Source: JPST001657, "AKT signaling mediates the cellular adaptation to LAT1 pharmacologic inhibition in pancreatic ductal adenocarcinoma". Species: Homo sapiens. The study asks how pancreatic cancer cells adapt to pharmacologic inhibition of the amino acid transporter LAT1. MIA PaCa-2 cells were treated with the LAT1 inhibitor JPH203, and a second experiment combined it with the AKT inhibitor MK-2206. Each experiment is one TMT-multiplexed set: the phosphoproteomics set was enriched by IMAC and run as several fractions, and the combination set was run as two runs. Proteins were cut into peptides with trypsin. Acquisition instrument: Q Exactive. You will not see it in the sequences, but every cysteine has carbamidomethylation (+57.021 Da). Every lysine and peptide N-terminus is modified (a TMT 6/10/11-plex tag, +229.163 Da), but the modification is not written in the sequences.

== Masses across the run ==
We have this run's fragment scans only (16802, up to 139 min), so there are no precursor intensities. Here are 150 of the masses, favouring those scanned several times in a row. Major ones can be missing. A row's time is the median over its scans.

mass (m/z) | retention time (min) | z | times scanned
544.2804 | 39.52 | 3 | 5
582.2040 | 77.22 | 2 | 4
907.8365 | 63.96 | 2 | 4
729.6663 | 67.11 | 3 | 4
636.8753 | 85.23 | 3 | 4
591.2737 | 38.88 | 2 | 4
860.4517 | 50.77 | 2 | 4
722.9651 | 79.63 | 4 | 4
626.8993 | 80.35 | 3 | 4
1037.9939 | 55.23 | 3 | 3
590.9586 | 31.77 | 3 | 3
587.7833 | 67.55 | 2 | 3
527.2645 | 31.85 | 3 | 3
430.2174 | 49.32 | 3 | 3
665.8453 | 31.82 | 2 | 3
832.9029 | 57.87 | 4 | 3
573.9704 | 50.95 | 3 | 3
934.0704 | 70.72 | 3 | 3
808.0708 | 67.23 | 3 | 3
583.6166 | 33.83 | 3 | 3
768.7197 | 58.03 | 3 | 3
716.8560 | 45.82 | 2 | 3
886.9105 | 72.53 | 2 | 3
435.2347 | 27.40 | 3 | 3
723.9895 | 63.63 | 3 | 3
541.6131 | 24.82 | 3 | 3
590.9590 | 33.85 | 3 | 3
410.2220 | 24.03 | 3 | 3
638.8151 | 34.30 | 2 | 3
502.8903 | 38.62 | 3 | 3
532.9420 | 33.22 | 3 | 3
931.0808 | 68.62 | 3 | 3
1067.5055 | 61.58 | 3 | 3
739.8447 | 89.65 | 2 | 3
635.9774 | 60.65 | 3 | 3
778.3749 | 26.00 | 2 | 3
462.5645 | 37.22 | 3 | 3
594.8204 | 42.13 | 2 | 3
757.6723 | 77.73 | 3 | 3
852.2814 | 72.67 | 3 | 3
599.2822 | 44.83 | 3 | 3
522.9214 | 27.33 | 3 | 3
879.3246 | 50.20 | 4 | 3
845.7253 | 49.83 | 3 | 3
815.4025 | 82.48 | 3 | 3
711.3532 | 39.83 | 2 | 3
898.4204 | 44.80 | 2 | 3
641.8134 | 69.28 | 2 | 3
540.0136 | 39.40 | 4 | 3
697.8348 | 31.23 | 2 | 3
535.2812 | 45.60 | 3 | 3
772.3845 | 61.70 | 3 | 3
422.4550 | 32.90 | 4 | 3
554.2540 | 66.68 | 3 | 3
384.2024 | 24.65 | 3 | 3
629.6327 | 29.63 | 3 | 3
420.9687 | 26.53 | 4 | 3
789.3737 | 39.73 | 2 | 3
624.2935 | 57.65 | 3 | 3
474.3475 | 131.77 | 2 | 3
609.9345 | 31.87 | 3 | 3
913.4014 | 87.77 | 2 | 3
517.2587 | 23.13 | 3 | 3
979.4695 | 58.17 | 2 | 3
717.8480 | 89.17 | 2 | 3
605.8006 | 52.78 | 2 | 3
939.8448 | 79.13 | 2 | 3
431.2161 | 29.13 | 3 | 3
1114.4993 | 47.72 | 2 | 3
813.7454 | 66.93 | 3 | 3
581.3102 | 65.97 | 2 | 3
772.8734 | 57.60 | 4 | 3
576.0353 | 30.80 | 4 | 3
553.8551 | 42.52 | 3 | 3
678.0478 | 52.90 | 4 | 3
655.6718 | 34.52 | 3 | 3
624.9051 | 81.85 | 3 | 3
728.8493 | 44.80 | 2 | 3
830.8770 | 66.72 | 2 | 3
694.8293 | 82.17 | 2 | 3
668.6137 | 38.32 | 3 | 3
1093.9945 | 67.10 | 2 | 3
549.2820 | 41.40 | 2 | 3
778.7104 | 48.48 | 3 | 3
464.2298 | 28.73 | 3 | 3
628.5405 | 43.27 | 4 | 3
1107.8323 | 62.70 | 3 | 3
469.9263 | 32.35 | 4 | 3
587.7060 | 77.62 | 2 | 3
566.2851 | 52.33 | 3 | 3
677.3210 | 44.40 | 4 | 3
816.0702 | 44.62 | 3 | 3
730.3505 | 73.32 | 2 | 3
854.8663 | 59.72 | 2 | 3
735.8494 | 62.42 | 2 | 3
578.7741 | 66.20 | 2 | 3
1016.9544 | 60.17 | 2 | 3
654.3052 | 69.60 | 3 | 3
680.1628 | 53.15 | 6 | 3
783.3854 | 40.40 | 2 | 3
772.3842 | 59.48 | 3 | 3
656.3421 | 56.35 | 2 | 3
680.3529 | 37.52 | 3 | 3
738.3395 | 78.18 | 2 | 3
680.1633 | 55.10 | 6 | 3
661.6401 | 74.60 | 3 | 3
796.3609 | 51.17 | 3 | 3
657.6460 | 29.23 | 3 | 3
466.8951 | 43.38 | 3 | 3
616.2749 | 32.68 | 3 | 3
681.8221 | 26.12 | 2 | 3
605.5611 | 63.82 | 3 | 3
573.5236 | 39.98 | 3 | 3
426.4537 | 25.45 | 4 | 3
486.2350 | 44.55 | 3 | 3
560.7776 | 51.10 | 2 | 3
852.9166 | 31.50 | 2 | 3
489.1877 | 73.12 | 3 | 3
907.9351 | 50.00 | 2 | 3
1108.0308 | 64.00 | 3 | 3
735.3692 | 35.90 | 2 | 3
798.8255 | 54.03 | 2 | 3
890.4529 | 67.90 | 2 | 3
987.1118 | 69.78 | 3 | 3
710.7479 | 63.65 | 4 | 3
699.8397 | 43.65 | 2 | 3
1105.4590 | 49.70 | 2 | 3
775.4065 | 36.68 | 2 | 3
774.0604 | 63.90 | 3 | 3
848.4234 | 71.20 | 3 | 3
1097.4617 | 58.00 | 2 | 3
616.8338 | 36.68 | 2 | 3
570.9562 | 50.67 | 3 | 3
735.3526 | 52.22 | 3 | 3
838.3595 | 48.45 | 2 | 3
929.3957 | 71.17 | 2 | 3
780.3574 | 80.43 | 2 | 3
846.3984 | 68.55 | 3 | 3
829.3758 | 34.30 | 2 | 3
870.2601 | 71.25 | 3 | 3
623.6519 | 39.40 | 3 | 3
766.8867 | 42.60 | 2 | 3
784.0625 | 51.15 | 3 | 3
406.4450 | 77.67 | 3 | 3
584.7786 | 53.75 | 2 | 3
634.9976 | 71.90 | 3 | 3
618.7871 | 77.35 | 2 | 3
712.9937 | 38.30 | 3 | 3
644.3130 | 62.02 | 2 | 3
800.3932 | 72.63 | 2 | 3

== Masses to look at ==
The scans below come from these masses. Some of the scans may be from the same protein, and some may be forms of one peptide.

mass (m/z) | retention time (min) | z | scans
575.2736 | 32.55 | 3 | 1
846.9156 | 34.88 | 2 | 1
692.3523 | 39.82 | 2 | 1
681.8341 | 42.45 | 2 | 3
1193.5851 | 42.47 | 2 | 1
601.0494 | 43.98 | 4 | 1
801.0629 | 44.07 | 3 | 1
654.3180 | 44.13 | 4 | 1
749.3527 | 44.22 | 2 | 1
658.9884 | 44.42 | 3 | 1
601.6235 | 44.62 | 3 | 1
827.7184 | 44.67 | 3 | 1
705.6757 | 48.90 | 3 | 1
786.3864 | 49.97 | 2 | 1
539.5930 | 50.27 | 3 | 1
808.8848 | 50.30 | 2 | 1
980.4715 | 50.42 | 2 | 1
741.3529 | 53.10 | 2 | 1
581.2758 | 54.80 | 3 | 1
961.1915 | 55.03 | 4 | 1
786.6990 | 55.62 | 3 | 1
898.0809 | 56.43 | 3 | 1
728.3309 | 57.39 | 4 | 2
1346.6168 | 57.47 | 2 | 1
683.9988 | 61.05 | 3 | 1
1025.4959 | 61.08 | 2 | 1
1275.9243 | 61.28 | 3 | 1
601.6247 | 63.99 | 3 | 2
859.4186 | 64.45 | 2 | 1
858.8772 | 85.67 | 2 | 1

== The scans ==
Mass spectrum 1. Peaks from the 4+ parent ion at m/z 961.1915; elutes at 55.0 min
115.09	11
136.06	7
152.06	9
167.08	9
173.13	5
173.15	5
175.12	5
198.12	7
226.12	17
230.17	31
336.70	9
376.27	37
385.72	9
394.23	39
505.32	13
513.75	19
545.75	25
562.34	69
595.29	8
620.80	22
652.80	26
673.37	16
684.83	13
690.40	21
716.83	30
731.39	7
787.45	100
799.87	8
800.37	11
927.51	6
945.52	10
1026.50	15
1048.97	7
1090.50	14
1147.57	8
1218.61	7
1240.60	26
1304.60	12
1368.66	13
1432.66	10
Explained peaks: y1 376.27, y2 505.32, y3 562.34, y4 690.40, y5 787.45, y5++ 394.23, y7 945.52, y9 1147.57, y10 1218.61, b4 731.39, b7 1090.50, b7++ 545.75, b8++ 595.29, b9 1304.60, b9++ 652.80, b10 1432.66, b10++ 716.83, y4-NH3 673.37, y4-H2O++ 336.70, y5-NH3++ 385.72, y7-H2O 927.51, b7-CH4SO 1026.50, b9-CH4SO 1240.60, b10-CH4SO 1368.66, b12-H3PO4++ 799.87, b17-H3PO4++ 1048.97, internal QP-CO 198.12, internal QP 226.12, whole tag 230.17, b12-H3PO4++ 13C 800.37
Ranked matches:
#1 REESPM(ox)DVDQPS(ph)PSAQDTQSIASDGTPQGEK - probable, 95%
Protein: E3 ubiquitin-protein ligase HUWE1 (HUWE1, Q7Z6Z7)

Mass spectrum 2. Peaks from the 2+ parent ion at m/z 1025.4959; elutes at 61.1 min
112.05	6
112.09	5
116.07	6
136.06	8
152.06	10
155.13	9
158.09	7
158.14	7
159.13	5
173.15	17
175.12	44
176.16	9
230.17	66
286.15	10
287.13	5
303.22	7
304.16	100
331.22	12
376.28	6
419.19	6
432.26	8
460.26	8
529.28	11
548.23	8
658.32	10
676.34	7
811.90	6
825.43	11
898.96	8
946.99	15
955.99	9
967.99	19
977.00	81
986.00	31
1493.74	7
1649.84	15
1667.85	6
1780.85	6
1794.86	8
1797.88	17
Explained peaks: y1 175.12, y2 304.16, y3 419.19, y4 548.23, b1 331.22, b2 460.26, y1-NH3 158.09, y2-H2O 286.15, y2-NH3 287.13, b3-H3PO4 529.28, b4-H3PO4 658.32, a1 303.22, a2 432.26, imm(R-NH3) 112.09, whole tag 230.17
Ranked matches:
#1 TES(ph)ELKFEEDER - confident, 99%
Protein: Microtubule-actin cross-linking factor 1, isoforms 6/7 (MACF1, O94854)

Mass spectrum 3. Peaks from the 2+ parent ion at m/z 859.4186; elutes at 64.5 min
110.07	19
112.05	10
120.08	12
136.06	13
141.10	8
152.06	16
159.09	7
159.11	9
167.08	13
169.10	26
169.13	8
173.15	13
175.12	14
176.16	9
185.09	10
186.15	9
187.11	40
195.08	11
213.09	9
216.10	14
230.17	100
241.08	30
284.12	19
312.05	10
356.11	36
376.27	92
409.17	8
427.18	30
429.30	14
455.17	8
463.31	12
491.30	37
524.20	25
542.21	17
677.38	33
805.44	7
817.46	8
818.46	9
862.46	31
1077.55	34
Explained peaks: -
Ranked matches: no confident match

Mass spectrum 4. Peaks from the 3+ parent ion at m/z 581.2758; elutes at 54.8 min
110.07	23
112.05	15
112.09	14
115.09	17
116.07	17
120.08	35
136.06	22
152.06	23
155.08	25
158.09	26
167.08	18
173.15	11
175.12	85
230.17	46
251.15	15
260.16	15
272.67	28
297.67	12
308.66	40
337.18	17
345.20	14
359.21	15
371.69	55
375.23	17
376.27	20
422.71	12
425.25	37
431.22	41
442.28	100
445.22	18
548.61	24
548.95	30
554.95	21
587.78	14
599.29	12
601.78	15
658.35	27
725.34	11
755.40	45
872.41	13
Explained peaks: y1 175.12, y4 442.28, y6 658.35, y7 755.40, b1 345.20, b2++ 251.15, b3++ 308.66, b4++ 337.18, y1-NH3 158.09, y4-NH3 425.25, b3-NH3 599.29, b5-H3PO4++ 371.69, b6-H3PO4++ 445.22, b9-H3PO4++ 601.78, precursor-H3PO4+++ 548.61, internal PG 155.08, imm(R-NH3) 112.09, imm(F) 120.08, whole tag 230.17, precursor-H3PO4+++ 13C 548.95
Ranked matches:
#1 DRDGS(ph)FPSEPGLR - confident, 99%
Protein: Cdc42 effector protein 1 (CDC42EP1, Q00587)

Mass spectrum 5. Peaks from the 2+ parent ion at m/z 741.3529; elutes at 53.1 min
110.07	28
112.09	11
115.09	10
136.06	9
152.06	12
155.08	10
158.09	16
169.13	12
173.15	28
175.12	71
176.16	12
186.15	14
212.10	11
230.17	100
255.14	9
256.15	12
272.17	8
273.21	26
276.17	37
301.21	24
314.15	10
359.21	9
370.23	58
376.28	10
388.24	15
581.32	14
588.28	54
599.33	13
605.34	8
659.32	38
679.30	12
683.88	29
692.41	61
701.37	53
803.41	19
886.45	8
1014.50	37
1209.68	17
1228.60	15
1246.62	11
Explained peaks: y1 175.12, y2 276.17, y7 803.41, y9 1014.50, b1 301.21, b4 679.30, y1-NH3 158.09, b2-H3PO4 370.23, b4-H3PO4 581.32, a1 273.21, imm(R-NH3) 112.09, whole tag 230.17
Ranked matches:
#1 AS(ph)PNPVAMETR - confident, 99%
Protein: Histone deacetylase complex subunit SAP130 (SAP130, Q9H0E3)

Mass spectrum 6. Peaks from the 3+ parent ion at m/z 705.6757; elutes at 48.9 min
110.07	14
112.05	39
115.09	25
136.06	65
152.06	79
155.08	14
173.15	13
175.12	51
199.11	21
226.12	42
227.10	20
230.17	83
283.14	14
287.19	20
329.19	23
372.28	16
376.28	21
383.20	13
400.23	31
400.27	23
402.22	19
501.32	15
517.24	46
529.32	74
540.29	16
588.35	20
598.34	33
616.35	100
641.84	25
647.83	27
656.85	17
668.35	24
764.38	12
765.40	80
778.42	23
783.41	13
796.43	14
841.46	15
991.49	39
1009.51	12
Explained peaks: y1 175.12, y3 400.23, b1 287.19, b2 400.27, b3 529.32, b4 616.35, b6 841.46, y3-NH3 383.20, y5-H3PO4 540.29, y7-H3PO4 668.35, y8-H3PO4 765.40, y10-H3PO4 991.49, b4-H2O 598.34, b8-NH3 1009.51, a2 372.28, a3 501.32, a4 588.35, internal PG 155.08, internal PE-CO 199.11, internal PQ 226.12, internal PE 227.10, internal PQG 283.14, whole tag 230.17
Ranked matches:
#1 GLESPQGQPEPGAAS(ph)PQR - confident, 99%
Protein: Coiled-coil domain-containing protein 86 (CCDC86, Q9H6F5)

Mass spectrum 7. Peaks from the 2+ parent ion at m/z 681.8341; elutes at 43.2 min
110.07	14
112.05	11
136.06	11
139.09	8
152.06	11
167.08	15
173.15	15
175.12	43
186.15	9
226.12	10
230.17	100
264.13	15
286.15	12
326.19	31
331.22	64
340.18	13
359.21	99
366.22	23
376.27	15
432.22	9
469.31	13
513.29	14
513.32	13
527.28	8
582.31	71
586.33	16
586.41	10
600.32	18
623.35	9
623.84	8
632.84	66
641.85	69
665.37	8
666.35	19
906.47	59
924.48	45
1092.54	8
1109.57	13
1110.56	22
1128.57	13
Explained peaks: y1 175.12, y5 586.33, b1 359.21, b3 513.29, y2-NH3 286.15, y6-H2O 665.37, y6-NH3 666.35, y9-H3PO4 906.47, b4-H3PO4 582.31, a1 331.22, precursor-H3PO4++ 632.84, whole tag 230.17
Ranked matches:
#1 EPGS(ph)PPSVQR - probable, 85%
#2 EPGSPPS(ph)VQR - unlikely, 15%
These differ only in where the modification sits.
Protein: Coiled-coil domain-containing protein 86 (CCDC86, Q9H6F5)

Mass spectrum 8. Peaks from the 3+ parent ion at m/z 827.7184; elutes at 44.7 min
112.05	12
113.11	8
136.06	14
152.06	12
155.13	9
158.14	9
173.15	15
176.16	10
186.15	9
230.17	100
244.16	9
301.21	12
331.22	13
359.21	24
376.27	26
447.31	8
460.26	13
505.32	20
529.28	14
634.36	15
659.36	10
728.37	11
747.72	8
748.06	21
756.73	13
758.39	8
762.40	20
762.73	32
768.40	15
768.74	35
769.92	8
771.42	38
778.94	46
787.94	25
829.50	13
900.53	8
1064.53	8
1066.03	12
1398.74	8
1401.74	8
Explained peaks: y1 376.27, y2 505.32, y3 634.36, y4 771.42, b1 359.21, b2 460.26, b3-H3PO4 529.28, a1 331.22, whole tag 230.17
Ranked matches:
#1 ETS(ph)VS(ph)KEDTDHEEK - possible, 55%
#2 ETS(ph)VSKEDT(ph)DHEEK - unlikely, 25%
#3 ETSVS(ph)KEDT(ph)DHEEK - unlikely, 15%
These differ only in where the modification sits.
Protein: PC4 and SFRS1-interacting protein (PSIP1, O75475)

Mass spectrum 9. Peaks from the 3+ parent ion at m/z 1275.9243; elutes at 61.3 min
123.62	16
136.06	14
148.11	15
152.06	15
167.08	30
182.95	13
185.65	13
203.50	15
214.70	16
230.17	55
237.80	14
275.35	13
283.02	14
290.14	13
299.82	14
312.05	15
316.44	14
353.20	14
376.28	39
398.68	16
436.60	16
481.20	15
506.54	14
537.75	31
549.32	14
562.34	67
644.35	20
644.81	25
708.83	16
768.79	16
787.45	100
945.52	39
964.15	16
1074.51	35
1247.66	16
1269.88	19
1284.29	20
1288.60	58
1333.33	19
Explained peaks: y1 376.28, y3 562.34, y5 787.45, y7 945.52, b3 644.35, b7 1074.51, b7++ 537.75, b9 1288.60, b9++ 644.81, b10++ 708.83, whole tag 230.17
Ranked matches:
#1 REESPMDVDQPS(ph)PSAQDTQSIASDGTPQGEK - unlikely, 35%
#2 REESPMDVDQPSPSAQDTQSIAS(ph)DGTPQGEK - unlikely, 20%
#3 REESPMDVDQPSPSAQDTQS(ph)IASDGTPQGEK - unlikely, 15%
#4 REESPMDVDQPSPSAQDT(ph)QSIASDGTPQGEK - unlikely, 10%
These differ only in where the modification sits.
Protein: E3 ubiquitin-protein ligase HUWE1 (HUWE1, Q7Z6Z7), if the peptide is right

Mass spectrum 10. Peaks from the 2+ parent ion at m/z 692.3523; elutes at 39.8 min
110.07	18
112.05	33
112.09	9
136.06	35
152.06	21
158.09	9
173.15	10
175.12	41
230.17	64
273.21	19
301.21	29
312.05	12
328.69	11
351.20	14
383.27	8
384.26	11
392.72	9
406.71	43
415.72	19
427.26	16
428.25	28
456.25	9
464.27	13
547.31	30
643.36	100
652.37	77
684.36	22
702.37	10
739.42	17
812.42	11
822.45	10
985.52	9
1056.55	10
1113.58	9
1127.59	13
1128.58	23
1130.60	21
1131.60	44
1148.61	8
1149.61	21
Explained peaks: y1 175.12, y6 739.42, b1 301.21, b2 464.27, y1-NH3 158.09, y7-H3PO4 822.45, y8-H3PO4 985.52, b3-H3PO4 547.31, b4-H3PO4 684.36, b5-H3PO4 812.42, b5-H3PO4++ 406.71, b6-H3PO4++ 456.25, a1 273.21, precursor-H3PO4++ 643.36, internal QVVT 428.25, imm(H) 110.07, imm(R-NH3) 112.09, whole tag 230.17
Ranked matches:
#1 AYT(ph)HQVVTR - confident, 98%
Protein: Cyclin-dependent kinase 7 (CDK7, P50613)

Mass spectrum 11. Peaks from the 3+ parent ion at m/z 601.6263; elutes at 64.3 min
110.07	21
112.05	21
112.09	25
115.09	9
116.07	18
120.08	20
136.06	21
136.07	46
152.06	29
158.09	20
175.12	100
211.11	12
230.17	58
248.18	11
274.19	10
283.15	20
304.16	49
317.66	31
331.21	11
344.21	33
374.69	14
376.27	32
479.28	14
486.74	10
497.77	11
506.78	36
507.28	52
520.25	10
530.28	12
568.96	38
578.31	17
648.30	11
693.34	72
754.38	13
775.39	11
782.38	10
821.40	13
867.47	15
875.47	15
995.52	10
Explained peaks: y1 175.12, y2 304.16, b1 344.21, b2 507.28, b3 578.31, b4 693.34, b5 821.40, y1-NH3 158.09, y8-H3PO4++ 506.78, a2 479.28, precursor-H3PO4+++ 568.96, imm(R-NH3) 112.09, imm(Y) 136.07, whole tag 230.17
Ranked matches:
#1 NYADQIS(ph)RLEER - confident, 99%
Protein: C-Jun-amino-terminal kinase-interacting protein 4 (SPAG9, O60271) (or a close relative)

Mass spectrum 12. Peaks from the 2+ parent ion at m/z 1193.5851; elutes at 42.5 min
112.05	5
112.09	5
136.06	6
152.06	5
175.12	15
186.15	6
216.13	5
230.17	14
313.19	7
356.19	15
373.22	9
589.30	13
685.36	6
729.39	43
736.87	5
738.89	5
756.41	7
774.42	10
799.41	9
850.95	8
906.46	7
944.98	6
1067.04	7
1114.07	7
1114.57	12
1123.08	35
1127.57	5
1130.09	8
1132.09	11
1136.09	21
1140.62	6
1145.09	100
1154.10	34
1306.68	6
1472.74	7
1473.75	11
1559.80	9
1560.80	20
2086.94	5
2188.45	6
Explained peaks: y1 175.12, y3 373.22, y7 729.39, y14 1306.68, b3 589.30, y3-NH3 356.19, y16-H3PO4 1472.74, y16-H3PO4++ 736.87, b5-NH3 799.41, b14-H3PO4 1559.80, imm(R-NH3) 112.09, whole tag 230.17, y16-H3PO4 13C 1473.75
Ranked matches:
#1 TEEARPS(ph)PAPGPGTPTGTPTR - likely, 65%
#2 TEEARPSPAPGPGT(ph)PTGTPTR - unlikely, 25%
These differ only in where the modification sits.
Protein: TBC1 domain family member 10B (TBC1D10B, Q4KMP7)

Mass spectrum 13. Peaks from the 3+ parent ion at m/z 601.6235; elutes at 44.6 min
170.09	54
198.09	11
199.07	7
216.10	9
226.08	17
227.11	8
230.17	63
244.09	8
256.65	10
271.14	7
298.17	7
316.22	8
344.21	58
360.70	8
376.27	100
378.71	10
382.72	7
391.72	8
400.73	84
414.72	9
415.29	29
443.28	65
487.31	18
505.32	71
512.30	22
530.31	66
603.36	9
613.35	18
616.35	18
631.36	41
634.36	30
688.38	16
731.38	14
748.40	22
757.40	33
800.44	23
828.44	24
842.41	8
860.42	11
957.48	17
Explained peaks: y1 376.27, y2 505.32, y3 634.36, y4 748.40, b1 344.21, b2 443.28, b3 530.31, b4 631.36, b5 688.38, y2-H2O 487.31, y3-H2O 616.35, y4-NH3 731.38, y5-NH3 860.42, b3-H2O 512.30, b4-H2O 613.35, b6-H3PO4 757.40, b7-H3PO4 828.44, b8-H3PO4 957.48, a1 316.22, a2 415.29, a4 603.36, internal EN-CO 216.10, internal EN-H2O 226.08, internal EN 244.09, whole tag 230.17
Ranked matches:
#1 NVSTGS(ph)AENEEK - confident, 99%
Protein: C-Jun-amino-terminal kinase-interacting protein 4 (SPAG9, O60271)

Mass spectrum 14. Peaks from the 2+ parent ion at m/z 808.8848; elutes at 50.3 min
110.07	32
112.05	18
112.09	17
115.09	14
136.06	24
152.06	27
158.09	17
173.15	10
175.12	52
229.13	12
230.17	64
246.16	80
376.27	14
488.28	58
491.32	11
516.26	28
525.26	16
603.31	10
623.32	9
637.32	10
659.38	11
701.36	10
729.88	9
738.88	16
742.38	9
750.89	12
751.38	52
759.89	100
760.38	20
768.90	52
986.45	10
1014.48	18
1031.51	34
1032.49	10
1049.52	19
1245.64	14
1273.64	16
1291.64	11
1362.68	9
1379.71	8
Explained peaks: y1 175.12, y2 246.16, y4 488.28, y5 603.31, y1-NH3 158.09, y2-NH3 229.13, y9-H3PO4 986.45, b4-H3PO4 659.38, b7-H3PO4 1031.51, b7-H3PO4++ 516.26, b9-H3PO4 1273.64, b9-H3PO4++ 637.32, precursor-H3PO4++ 759.89, imm(R-NH3) 112.09, whole tag 230.17
Ranked matches:
#1 FRGS(ph)QEDLEAR - confident, 99%
Protein: Phosphatidylinositol polyphosphate 5-phosphatase type IV (INPP5E, Q9NRR6)

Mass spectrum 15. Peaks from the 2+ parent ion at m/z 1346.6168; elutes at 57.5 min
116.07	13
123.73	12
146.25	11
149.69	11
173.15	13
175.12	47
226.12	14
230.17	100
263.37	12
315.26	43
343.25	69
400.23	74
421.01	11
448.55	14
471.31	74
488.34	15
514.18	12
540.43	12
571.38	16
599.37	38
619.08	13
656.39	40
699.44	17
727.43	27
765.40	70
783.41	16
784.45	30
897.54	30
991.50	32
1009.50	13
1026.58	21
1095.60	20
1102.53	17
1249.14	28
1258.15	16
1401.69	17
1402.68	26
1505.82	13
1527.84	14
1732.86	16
Explained peaks: y1 175.12, y3 400.23, b1 343.25, b2 471.31, b3 599.37, b4 656.39, b5 727.43, b6 784.45, b7 897.54, b8 1026.58, y8-H3PO4 765.40, y10-H3PO4 991.50, b9-H3PO4 1095.60, a1 315.26, a3 571.38, a5 699.44, internal PQ 226.12, whole tag 230.17
Ranked matches:
#1 LQQGAGLES(ph)PQGQPEPGAAS(ph)PQR - confident, 99%
Protein: Coiled-coil domain-containing protein 86 (CCDC86, Q9H6F5)

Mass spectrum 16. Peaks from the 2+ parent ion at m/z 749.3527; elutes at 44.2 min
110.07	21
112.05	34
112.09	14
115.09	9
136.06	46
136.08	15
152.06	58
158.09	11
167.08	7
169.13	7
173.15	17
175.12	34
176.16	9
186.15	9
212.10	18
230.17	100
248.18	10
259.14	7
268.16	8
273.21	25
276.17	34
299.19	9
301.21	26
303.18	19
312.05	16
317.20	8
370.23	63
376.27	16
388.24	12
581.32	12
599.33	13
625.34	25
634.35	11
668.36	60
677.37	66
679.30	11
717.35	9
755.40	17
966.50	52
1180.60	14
Against scan 5, this peptide measures about 16.00 Da heavier. Recurring here: that scan's b1, b4, y1 and y2.
Explained peaks: y1 175.12, y2 276.17, b1 301.21, b4 679.30, y1-NH3 158.09, y2-NH3 259.14, y7-CH4SO 755.40, y9-CH4SO 966.50, b2-H3PO4 370.23, b4-H3PO4 581.32, a1 273.21, precursor-CH4SO++ 717.35, internal PVA 268.16, imm(R-NH3) 112.09, whole tag 230.17
Ranked matches:
#1 AS(ph)PNPVAM(ox)ETR - confident, 99%
Protein: Histone deacetylase complex subunit SAP130 (SAP130, Q9H0E3)

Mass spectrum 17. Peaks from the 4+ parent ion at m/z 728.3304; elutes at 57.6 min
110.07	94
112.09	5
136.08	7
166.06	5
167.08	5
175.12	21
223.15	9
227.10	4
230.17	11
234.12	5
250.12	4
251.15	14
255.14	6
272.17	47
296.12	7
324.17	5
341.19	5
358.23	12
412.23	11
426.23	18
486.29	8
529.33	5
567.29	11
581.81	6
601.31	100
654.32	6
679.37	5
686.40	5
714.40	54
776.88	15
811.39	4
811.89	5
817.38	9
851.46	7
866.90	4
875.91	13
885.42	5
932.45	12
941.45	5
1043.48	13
Explained peaks: y1 175.12, y2 272.17, b1 358.23, b2 486.29, b3 601.31, b4 714.40, b5 851.46, b5++ 426.23, y2-NH3 255.14, y3-H3PO4 341.19, y5-H3PO4 567.29, y6-H3PO4 654.32, y7-H3PO4 817.38, y9-H3PO4 1043.48, y13-H3PO4++ 776.88, b8-H3PO4++ 581.81, a4 686.40, internal LH-CO 223.15, internal PE 227.10, internal LH 251.15, imm(H) 110.07, imm(R-NH3) 112.09, imm(Y) 136.08, whole tag 230.17
Ranked matches:
#1 QQDLHLES(ph)PQRQPEYSPES(ph)PR - confident, 98%
Protein: Coiled-coil domain-containing protein 86 (CCDC86, Q9H6F5)

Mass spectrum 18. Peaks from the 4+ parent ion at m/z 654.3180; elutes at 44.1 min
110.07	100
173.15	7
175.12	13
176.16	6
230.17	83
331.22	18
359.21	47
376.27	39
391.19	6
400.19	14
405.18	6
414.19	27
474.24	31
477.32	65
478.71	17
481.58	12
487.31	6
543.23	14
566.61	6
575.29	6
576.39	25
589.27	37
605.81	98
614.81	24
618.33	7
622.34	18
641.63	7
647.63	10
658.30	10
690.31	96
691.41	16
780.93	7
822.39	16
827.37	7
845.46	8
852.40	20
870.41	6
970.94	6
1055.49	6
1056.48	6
Explained peaks: y1 376.27, y2 477.32, y3 576.39, y4 691.41, b1 359.21, b2 474.24, b3 575.29, b4 690.31, b5 827.37, b5++ 414.19, b6++ 478.71, b7++ 543.23, b8+++ 481.58, y10-H3PO4++ 780.93, y11-H3PO4++ 845.46, b5-H2O++ 405.18, b13-H3PO4++ 970.94, a1 331.22, internal EK 487.31, imm(H) 110.07, whole tag 230.17
Ranked matches:
#1 EDTDHEEKAS(ph)NEDVTK - confident, 99%
Protein: PC4 and SFRS1-interacting protein (PSIP1, O75475)

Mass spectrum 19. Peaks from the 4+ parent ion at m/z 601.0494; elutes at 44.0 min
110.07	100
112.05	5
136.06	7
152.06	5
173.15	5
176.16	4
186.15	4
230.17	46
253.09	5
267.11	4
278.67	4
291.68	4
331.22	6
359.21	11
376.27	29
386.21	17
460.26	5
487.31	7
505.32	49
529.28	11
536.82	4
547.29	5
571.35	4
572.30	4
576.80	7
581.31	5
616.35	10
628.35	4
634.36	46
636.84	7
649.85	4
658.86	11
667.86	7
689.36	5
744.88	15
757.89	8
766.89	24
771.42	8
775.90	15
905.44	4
Explained peaks: y1 376.27, y2 505.32, y3 634.36, y4 771.42, y4++ 386.21, b1 359.21, b2 460.26, b3 547.29, y2-H2O 487.31, y3-H2O 616.35, b3-H2O 529.28, b4-H2O 628.35, b6-H3PO4++ 536.82, b6-H2O++ 576.80, b8-H3PO4++ 658.86, b10-H3PO4++ 766.89, a1 331.22, internal DH 253.09, internal HE 267.11, imm(H) 110.07, whole tag 230.17
Ranked matches:
#1 ETSVS(ph)KEDTDHEEK - likely, 75%
#2 ETS(ph)VSKEDTDHEEK - unlikely, 15%
#3 ETSVSKEDT(ph)DHEEK - unlikely, 5%
These differ only in where the modification sits.
Protein: PC4 and SFRS1-interacting protein (PSIP1, O75475)

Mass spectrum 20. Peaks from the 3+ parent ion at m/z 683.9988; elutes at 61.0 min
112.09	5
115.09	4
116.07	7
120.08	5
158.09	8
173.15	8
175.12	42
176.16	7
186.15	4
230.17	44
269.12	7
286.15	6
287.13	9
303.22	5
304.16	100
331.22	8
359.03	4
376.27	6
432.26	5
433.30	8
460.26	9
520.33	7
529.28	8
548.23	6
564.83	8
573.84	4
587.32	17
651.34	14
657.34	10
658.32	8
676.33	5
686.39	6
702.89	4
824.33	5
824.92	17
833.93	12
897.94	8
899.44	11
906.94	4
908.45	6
Same neutral mass as scan 2, at another charge and at about the same time. Shared peaks include that scan's b1, b2, y1, y2 and y4.
Explained peaks: y1 175.12, y2 304.16, y4 548.23, y6 824.33, b1 331.22, b2 460.26, y1-NH3 158.09, y2-H2O 286.15, y2-NH3 287.13, b3-H3PO4 529.28, b4-H3PO4 658.32, b6-H3PO4++ 564.83, b8-H3PO4++ 702.89, b10-H3PO4++ 824.92, a1 303.22, a2 432.26, precursor-H3PO4+++ 651.34, imm(R-NH3) 112.09, imm(F) 120.08, whole tag 230.17
Ranked matches:
#1 TES(ph)ELKFEEDER - confident, 99%
Protein: Microtubule-actin cross-linking factor 1, isoforms 6/7 (MACF1, O94854)

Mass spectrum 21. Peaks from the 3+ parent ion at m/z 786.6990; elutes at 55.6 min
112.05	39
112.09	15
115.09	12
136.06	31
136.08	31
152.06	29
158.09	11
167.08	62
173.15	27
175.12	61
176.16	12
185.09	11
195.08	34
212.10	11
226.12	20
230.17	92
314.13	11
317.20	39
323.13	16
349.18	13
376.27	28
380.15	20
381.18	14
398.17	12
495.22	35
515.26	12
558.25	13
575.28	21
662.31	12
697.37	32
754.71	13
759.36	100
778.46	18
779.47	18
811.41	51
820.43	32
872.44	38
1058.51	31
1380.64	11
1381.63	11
Explained peaks: y1 175.12, y3 349.18, y5 575.28, y6 662.31, y7 759.36, y8 872.44, y10 1058.51, b1 317.20, b5 697.37, b6 811.41, y1-NH3 158.09, y5-NH3 558.25, internal SPE 314.13, internal PPGE 381.18, internal PGEN 398.17, internal PPGEN 495.22, imm(R-NH3) 112.09, whole tag 230.17
Ranked matches:
#1 SPPGENPS(ph)PQGELPSPESSR - confident, 99%
Protein: Zinc finger protein 496 (ZNF496, Q96IT1)

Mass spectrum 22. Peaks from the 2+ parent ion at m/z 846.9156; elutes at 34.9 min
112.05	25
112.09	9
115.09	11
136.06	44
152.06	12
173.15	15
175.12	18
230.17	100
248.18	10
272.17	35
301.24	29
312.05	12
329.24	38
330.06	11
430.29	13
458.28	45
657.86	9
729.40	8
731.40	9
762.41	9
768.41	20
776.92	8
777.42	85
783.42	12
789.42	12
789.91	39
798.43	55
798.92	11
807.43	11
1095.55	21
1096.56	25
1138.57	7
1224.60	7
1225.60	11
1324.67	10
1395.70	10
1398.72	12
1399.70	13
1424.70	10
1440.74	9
Explained peaks: y1 175.12, y2 272.17, b1 329.24, b2 458.28, b5 729.40, a1 301.24, a2 430.29, imm(R-NH3) 112.09, whole tag 230.17
Ranked matches:
#1 VEPSSQSPGRS(ph)PR - likely, 75%
#2 VEPSSQS(ph)PGRSPR - unlikely, 10%
These differ only in where the modification sits.
Protein: ELKS/Rab6-interacting/CAST family member 1 (ERC1, Q8IUD2)

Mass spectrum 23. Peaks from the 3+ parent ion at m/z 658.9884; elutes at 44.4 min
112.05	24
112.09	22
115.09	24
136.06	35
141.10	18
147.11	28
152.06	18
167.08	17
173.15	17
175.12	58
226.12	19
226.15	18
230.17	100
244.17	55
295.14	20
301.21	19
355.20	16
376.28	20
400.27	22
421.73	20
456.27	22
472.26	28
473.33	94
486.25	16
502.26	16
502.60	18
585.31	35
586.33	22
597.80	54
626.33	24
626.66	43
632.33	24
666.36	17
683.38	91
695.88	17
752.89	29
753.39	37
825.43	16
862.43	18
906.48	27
Explained peaks: y1 175.12, y5 586.33, y6 683.38, b2 456.27, b3 585.31, b5++ 421.73, b6++ 486.25, y4-NH3 472.26, y6-NH3 666.36, y9-H3PO4 906.48, b5-NH3 825.43, b9-H3PO4++ 597.80, precursor-H3PO4+++ 626.33, imm(R-NH3) 112.09, whole tag 230.17, precursor-H3PO4+++ 13C 626.66
Ranked matches:
#1 PEETREPGS(ph)PPSVQR - confident, 99%
Protein: Coiled-coil domain-containing protein 86 (CCDC86, Q9H6F5)

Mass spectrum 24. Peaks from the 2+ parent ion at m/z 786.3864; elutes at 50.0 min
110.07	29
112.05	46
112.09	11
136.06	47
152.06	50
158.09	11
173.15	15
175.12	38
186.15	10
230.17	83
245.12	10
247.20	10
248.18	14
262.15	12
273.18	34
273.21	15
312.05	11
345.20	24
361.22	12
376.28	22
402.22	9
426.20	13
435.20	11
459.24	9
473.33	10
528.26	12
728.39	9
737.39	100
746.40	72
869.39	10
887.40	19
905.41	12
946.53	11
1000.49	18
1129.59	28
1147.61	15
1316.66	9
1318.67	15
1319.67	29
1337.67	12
Explained peaks: y1 175.12, y2 262.15, y3 361.22, y9 946.53, b1 345.20, b2 402.22, b3 459.24, y1-NH3 158.09, y2-NH3 245.12, y12-H3PO4 1129.59, b4-H3PO4 528.26, b8-H3PO4 887.40, b9-H3PO4 1000.49, precursor-H3PO4++ 737.39, imm(R-NH3) 112.09, whole tag 230.17
Ranked matches:
#1 DGGS(ph)GNSTIIVSR - confident, 98%
Protein: E3 ubiquitin-protein ligase HUWE1 (HUWE1, Q7Z6Z7)

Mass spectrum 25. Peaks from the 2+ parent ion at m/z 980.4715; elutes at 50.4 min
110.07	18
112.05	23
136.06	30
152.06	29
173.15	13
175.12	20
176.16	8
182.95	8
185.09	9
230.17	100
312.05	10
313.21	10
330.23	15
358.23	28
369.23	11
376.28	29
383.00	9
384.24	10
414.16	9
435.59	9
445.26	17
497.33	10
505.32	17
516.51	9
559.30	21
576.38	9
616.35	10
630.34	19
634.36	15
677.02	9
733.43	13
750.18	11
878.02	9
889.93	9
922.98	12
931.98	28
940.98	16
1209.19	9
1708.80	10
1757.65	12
Explained peaks: y1 376.28, y2 505.32, y3 634.36, y4 733.43, b1 358.23, b2 445.26, b3 559.30, b4 630.34, y3-H2O 616.35, a1 330.23, whole tag 230.17
Ranked matches:
#1 QSNASS(ph)DVEVEEK - possible, 60%
#2 QSNAS(ph)SDVEVEEK - possible, 40%
These differ only in where the modification sits.
Protein: PC4 and SFRS1-interacting protein (PSIP1, O75475)

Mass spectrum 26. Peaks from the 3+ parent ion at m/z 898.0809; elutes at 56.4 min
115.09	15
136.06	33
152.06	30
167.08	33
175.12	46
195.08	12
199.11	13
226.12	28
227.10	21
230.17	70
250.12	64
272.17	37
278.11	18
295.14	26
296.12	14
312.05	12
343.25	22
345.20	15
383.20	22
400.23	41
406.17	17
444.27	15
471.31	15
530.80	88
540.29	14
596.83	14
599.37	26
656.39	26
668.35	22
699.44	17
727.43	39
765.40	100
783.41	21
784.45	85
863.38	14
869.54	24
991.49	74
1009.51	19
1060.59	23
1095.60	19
The same neutral mass as scan 15, at another charge. Shared peaks include that scan's b1, b2, b3, b4, b5, b6, y1 and y3.
Explained peaks: y1 175.12, y3 400.23, y8 863.38, b1 343.25, b2 471.31, b3 599.37, b4 656.39, b5 727.43, b6 784.45, y3-NH3 383.20, y5-H3PO4 540.29, y7-H3PO4 668.35, y8-H3PO4 765.40, y10-H3PO4 991.49, b9-H3PO4 1095.60, a5 699.44, internal PE-CO 199.11, internal PQ 226.12, internal PE 227.10, whole tag 230.17
Ranked matches:
#1 LQQGAGLES(ph)PQGQPEPGAAS(ph)PQR - confident, 99%
Protein: Coiled-coil domain-containing protein 86 (CCDC86, Q9H6F5)

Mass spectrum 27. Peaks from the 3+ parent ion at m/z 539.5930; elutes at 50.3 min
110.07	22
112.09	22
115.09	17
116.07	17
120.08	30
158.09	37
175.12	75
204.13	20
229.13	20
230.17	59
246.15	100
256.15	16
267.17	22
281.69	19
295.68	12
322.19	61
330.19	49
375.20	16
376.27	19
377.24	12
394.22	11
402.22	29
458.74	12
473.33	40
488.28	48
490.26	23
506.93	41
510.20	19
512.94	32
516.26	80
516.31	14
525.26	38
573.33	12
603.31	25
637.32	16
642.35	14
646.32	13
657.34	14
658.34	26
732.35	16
The same neutral mass as scan 14, in a different charge state and at about the same time. Shared peaks include that scan's y1, y2, y4 and y5.
Explained peaks: y1 175.12, y2 246.15, y3 375.20, y4 488.28, y5 603.31, y6 732.35, b1 377.24, b2++ 267.17, b3++ 295.68, y1-NH3 158.09, y2-NH3 229.13, b2-NH3 516.31, b3-NH3 573.33, b4-H3PO4++ 330.19, b5-H3PO4++ 394.22, b6-H3PO4++ 458.74, b7-H3PO4++ 516.26, b9-H3PO4++ 637.32, precursor-H3PO4+++ 506.93, imm(R-NH3) 112.09, imm(F) 120.08, whole tag 230.17
Ranked matches:
#1 FRGS(ph)QEDLEAR - confident, 99%
Protein: Phosphatidylinositol polyphosphate 5-phosphatase type IV (INPP5E, Q9NRR6)

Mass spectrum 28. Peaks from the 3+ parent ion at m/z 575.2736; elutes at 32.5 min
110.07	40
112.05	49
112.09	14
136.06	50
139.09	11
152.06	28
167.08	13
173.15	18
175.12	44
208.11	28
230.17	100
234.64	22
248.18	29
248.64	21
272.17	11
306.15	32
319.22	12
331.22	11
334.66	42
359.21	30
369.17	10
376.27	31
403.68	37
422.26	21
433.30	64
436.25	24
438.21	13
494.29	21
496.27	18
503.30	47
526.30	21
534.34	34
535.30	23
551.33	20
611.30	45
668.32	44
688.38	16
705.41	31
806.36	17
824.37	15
Explained peaks: y1 376.27, y2 433.30, y3 534.34, y5 705.41, b1 359.21, b2 496.27, b2++ 248.64, b3 611.30, b3++ 306.15, b4 668.32, b4++ 334.66, y5-NH3 688.38, b5-H3PO4++ 369.17, b6-H3PO4 824.37, a1 331.22, imm(H) 110.07, whole tag 230.17
Ranked matches:
#1 EHDGS(ph)SPGNTGK - possible, 60%
#2 EHDGSS(ph)PGNTGK - possible, 40%
These differ only in where the modification sits.
Protein: Zinc finger and BTB domain-containing protein 38 (ZBTB38, Q8NAP3)

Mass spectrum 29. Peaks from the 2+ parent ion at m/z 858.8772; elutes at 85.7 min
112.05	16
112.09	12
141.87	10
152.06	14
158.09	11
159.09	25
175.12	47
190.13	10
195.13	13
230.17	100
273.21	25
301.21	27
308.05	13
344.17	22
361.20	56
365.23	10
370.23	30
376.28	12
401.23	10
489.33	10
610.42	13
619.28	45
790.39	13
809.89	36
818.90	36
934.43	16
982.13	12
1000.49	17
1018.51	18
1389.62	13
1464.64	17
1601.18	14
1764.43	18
Explained peaks: y1 175.12, y2 361.20, y4 619.28, y7 934.43, b1 301.21, y1-NH3 158.09, y2-NH3 344.17, b2-H3PO4 370.23, b7-H3PO4 1000.49, a1 273.21, precursor-H3PO4++ 809.89, imm(R-NH3) 112.09, imm(W) 159.09, whole tag 230.17
Ranked matches:
#1 AS(ph)WESLDEEWR - confident, 98%
Protein: Cdc42 effector protein 1 (CDC42EP1, Q00587)

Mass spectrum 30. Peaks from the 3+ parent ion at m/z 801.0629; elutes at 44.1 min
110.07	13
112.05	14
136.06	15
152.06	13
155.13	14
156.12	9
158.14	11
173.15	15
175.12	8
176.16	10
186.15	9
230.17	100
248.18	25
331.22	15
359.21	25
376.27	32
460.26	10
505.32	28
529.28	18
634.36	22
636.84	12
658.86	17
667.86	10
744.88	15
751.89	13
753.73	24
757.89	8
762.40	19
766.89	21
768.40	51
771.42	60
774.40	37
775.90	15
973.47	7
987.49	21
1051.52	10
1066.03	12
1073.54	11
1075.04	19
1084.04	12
Explained peaks: y1 376.27, y2 505.32, y3 634.36, y4 771.42, y6 987.49, b1 359.21, b2 460.26, b3-H3PO4 529.28, b8-H3PO4++ 658.86, b10-H3PO4++ 766.89, a1 331.22, precursor-H3PO4+++ 768.40, imm(H) 110.07, whole tag 230.17
Ranked matches:
#1 ETS(ph)VSKEDTDHEEK - likely, 65%
#2 ETSVS(ph)KEDTDHEEK - unlikely, 30%
These differ only in where the modification sits.
Protein: PC4 and SFRS1-interacting protein (PSIP1, O75475)

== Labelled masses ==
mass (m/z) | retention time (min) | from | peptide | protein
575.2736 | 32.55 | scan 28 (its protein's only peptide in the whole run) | EHDGS(ph)SPGNTGK (site uncertain) | ZBTB38 (rests on one peptide)
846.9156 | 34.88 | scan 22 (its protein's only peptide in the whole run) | VEPSSQSPGRS(ph)PR (site uncertain) | ERC1 (rests on one peptide)
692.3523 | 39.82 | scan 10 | AYT(ph)HQVVTR | CDK7
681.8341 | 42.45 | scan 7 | EPGS(ph)PPSVQR (site uncertain) | CCDC86
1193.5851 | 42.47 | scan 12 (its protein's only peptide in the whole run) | TEEARPS(ph)PAPGPGTPTGTPTR (site uncertain) | TBC1D10B (rests on one peptide)
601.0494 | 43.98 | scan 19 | ETSVS(ph)KEDTDHEEK (site uncertain) | PSIP1
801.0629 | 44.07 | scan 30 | ETS(ph)VSKEDTDHEEK (site uncertain) | PSIP1
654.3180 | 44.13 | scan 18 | EDTDHEEKAS(ph)NEDVTK | PSIP1
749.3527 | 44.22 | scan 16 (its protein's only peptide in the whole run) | AS(ph)PNPVAM(ox)ETR | SAP130 (rests on one peptide)
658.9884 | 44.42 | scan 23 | PEETREPGS(ph)PPSVQR | CCDC86
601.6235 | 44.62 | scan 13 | NVSTGS(ph)AENEEK | SPAG9
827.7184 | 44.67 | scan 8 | ETS(ph)VS(ph)KEDTDHEEK (site uncertain) | PSIP1
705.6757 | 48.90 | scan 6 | GLESPQGQPEPGAAS(ph)PQR | CCDC86
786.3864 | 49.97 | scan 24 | DGGS(ph)GNSTIIVSR | HUWE1
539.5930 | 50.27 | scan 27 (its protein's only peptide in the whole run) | FRGS(ph)QEDLEAR | INPP5E (rests on one peptide)
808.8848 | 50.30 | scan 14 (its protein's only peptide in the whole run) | FRGS(ph)QEDLEAR | INPP5E (rests on one peptide)
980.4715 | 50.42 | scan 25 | QSNASS(ph)DVEVEEK (site uncertain) | PSIP1
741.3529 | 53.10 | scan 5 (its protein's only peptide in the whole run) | AS(ph)PNPVAMETR | SAP130 (rests on one peptide)
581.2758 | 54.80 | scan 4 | DRDGS(ph)FPSEPGLR | CDC42EP1
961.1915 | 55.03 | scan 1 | REESPM(ox)DVDQPS(ph)PSAQDTQSIASDGTPQGEK | HUWE1
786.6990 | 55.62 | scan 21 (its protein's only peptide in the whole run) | SPPGENPS(ph)PQGELPSPESSR | ZNF496 (rests on one peptide)
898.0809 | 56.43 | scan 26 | LQQGAGLES(ph)PQGQPEPGAAS(ph)PQR | CCDC86
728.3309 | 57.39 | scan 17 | QQDLHLES(ph)PQRQPEYSPES(ph)PR | CCDC86
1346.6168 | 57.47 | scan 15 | LQQGAGLES(ph)PQGQPEPGAAS(ph)PQR | CCDC86
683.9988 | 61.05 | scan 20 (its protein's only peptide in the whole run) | TES(ph)ELKFEEDER | MACF1 (rests on one peptide)
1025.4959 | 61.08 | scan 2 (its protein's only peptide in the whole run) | TES(ph)ELKFEEDER | MACF1 (rests on one peptide)
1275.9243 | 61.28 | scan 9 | REESPMDVDQPS(ph)PSAQDTQSIASDGTPQGEK (only a guess) | HUWE1, if the peptide is right
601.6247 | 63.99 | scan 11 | NYADQIS(ph)RLEER | SPAG9 (or a close relative)
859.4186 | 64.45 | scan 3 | unlabelled | -
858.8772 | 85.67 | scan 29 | AS(ph)WESLDEEWR | CDC42EP1

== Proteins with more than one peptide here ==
- Scans 1 and 24: 2 peptides of E3 ubiquitin-protein ligase HUWE1 (HUWE1, Q7Z6Z7). These scans cover residues 2359-2371 and 3805-3835 of its 4374 residues. Scan 9 may belong here too.
- Scans 4 and 29: 2 peptides of Cdc42 effector protein 1 (CDC42EP1, Q00587). These scans cover residues 176-188 and 349-359 of its 391 residues.
- Scans 6, 7, 15, 17, 23 and 26: 5 peptides of Coiled-coil domain-containing protein 86 (CCDC86, Q9H6F5). These scans cover residues 39-53 and 72-115 of its 360 residues.
- Scans 8, 18, 19, 25 and 30: 3 peptides of PC4 and SFRS1-interacting protein (PSIP1, O75475). These scans cover residues 101-135 of its 530 residues.
- Scans 11 and 13: 2 peptides of C-Jun-amino-terminal kinase-interacting protein 4 (SPAG9, O60271). These scans cover residues 137-148 and 327-338 of its 1321 residues. 1 of the peptides could also come from a close relative.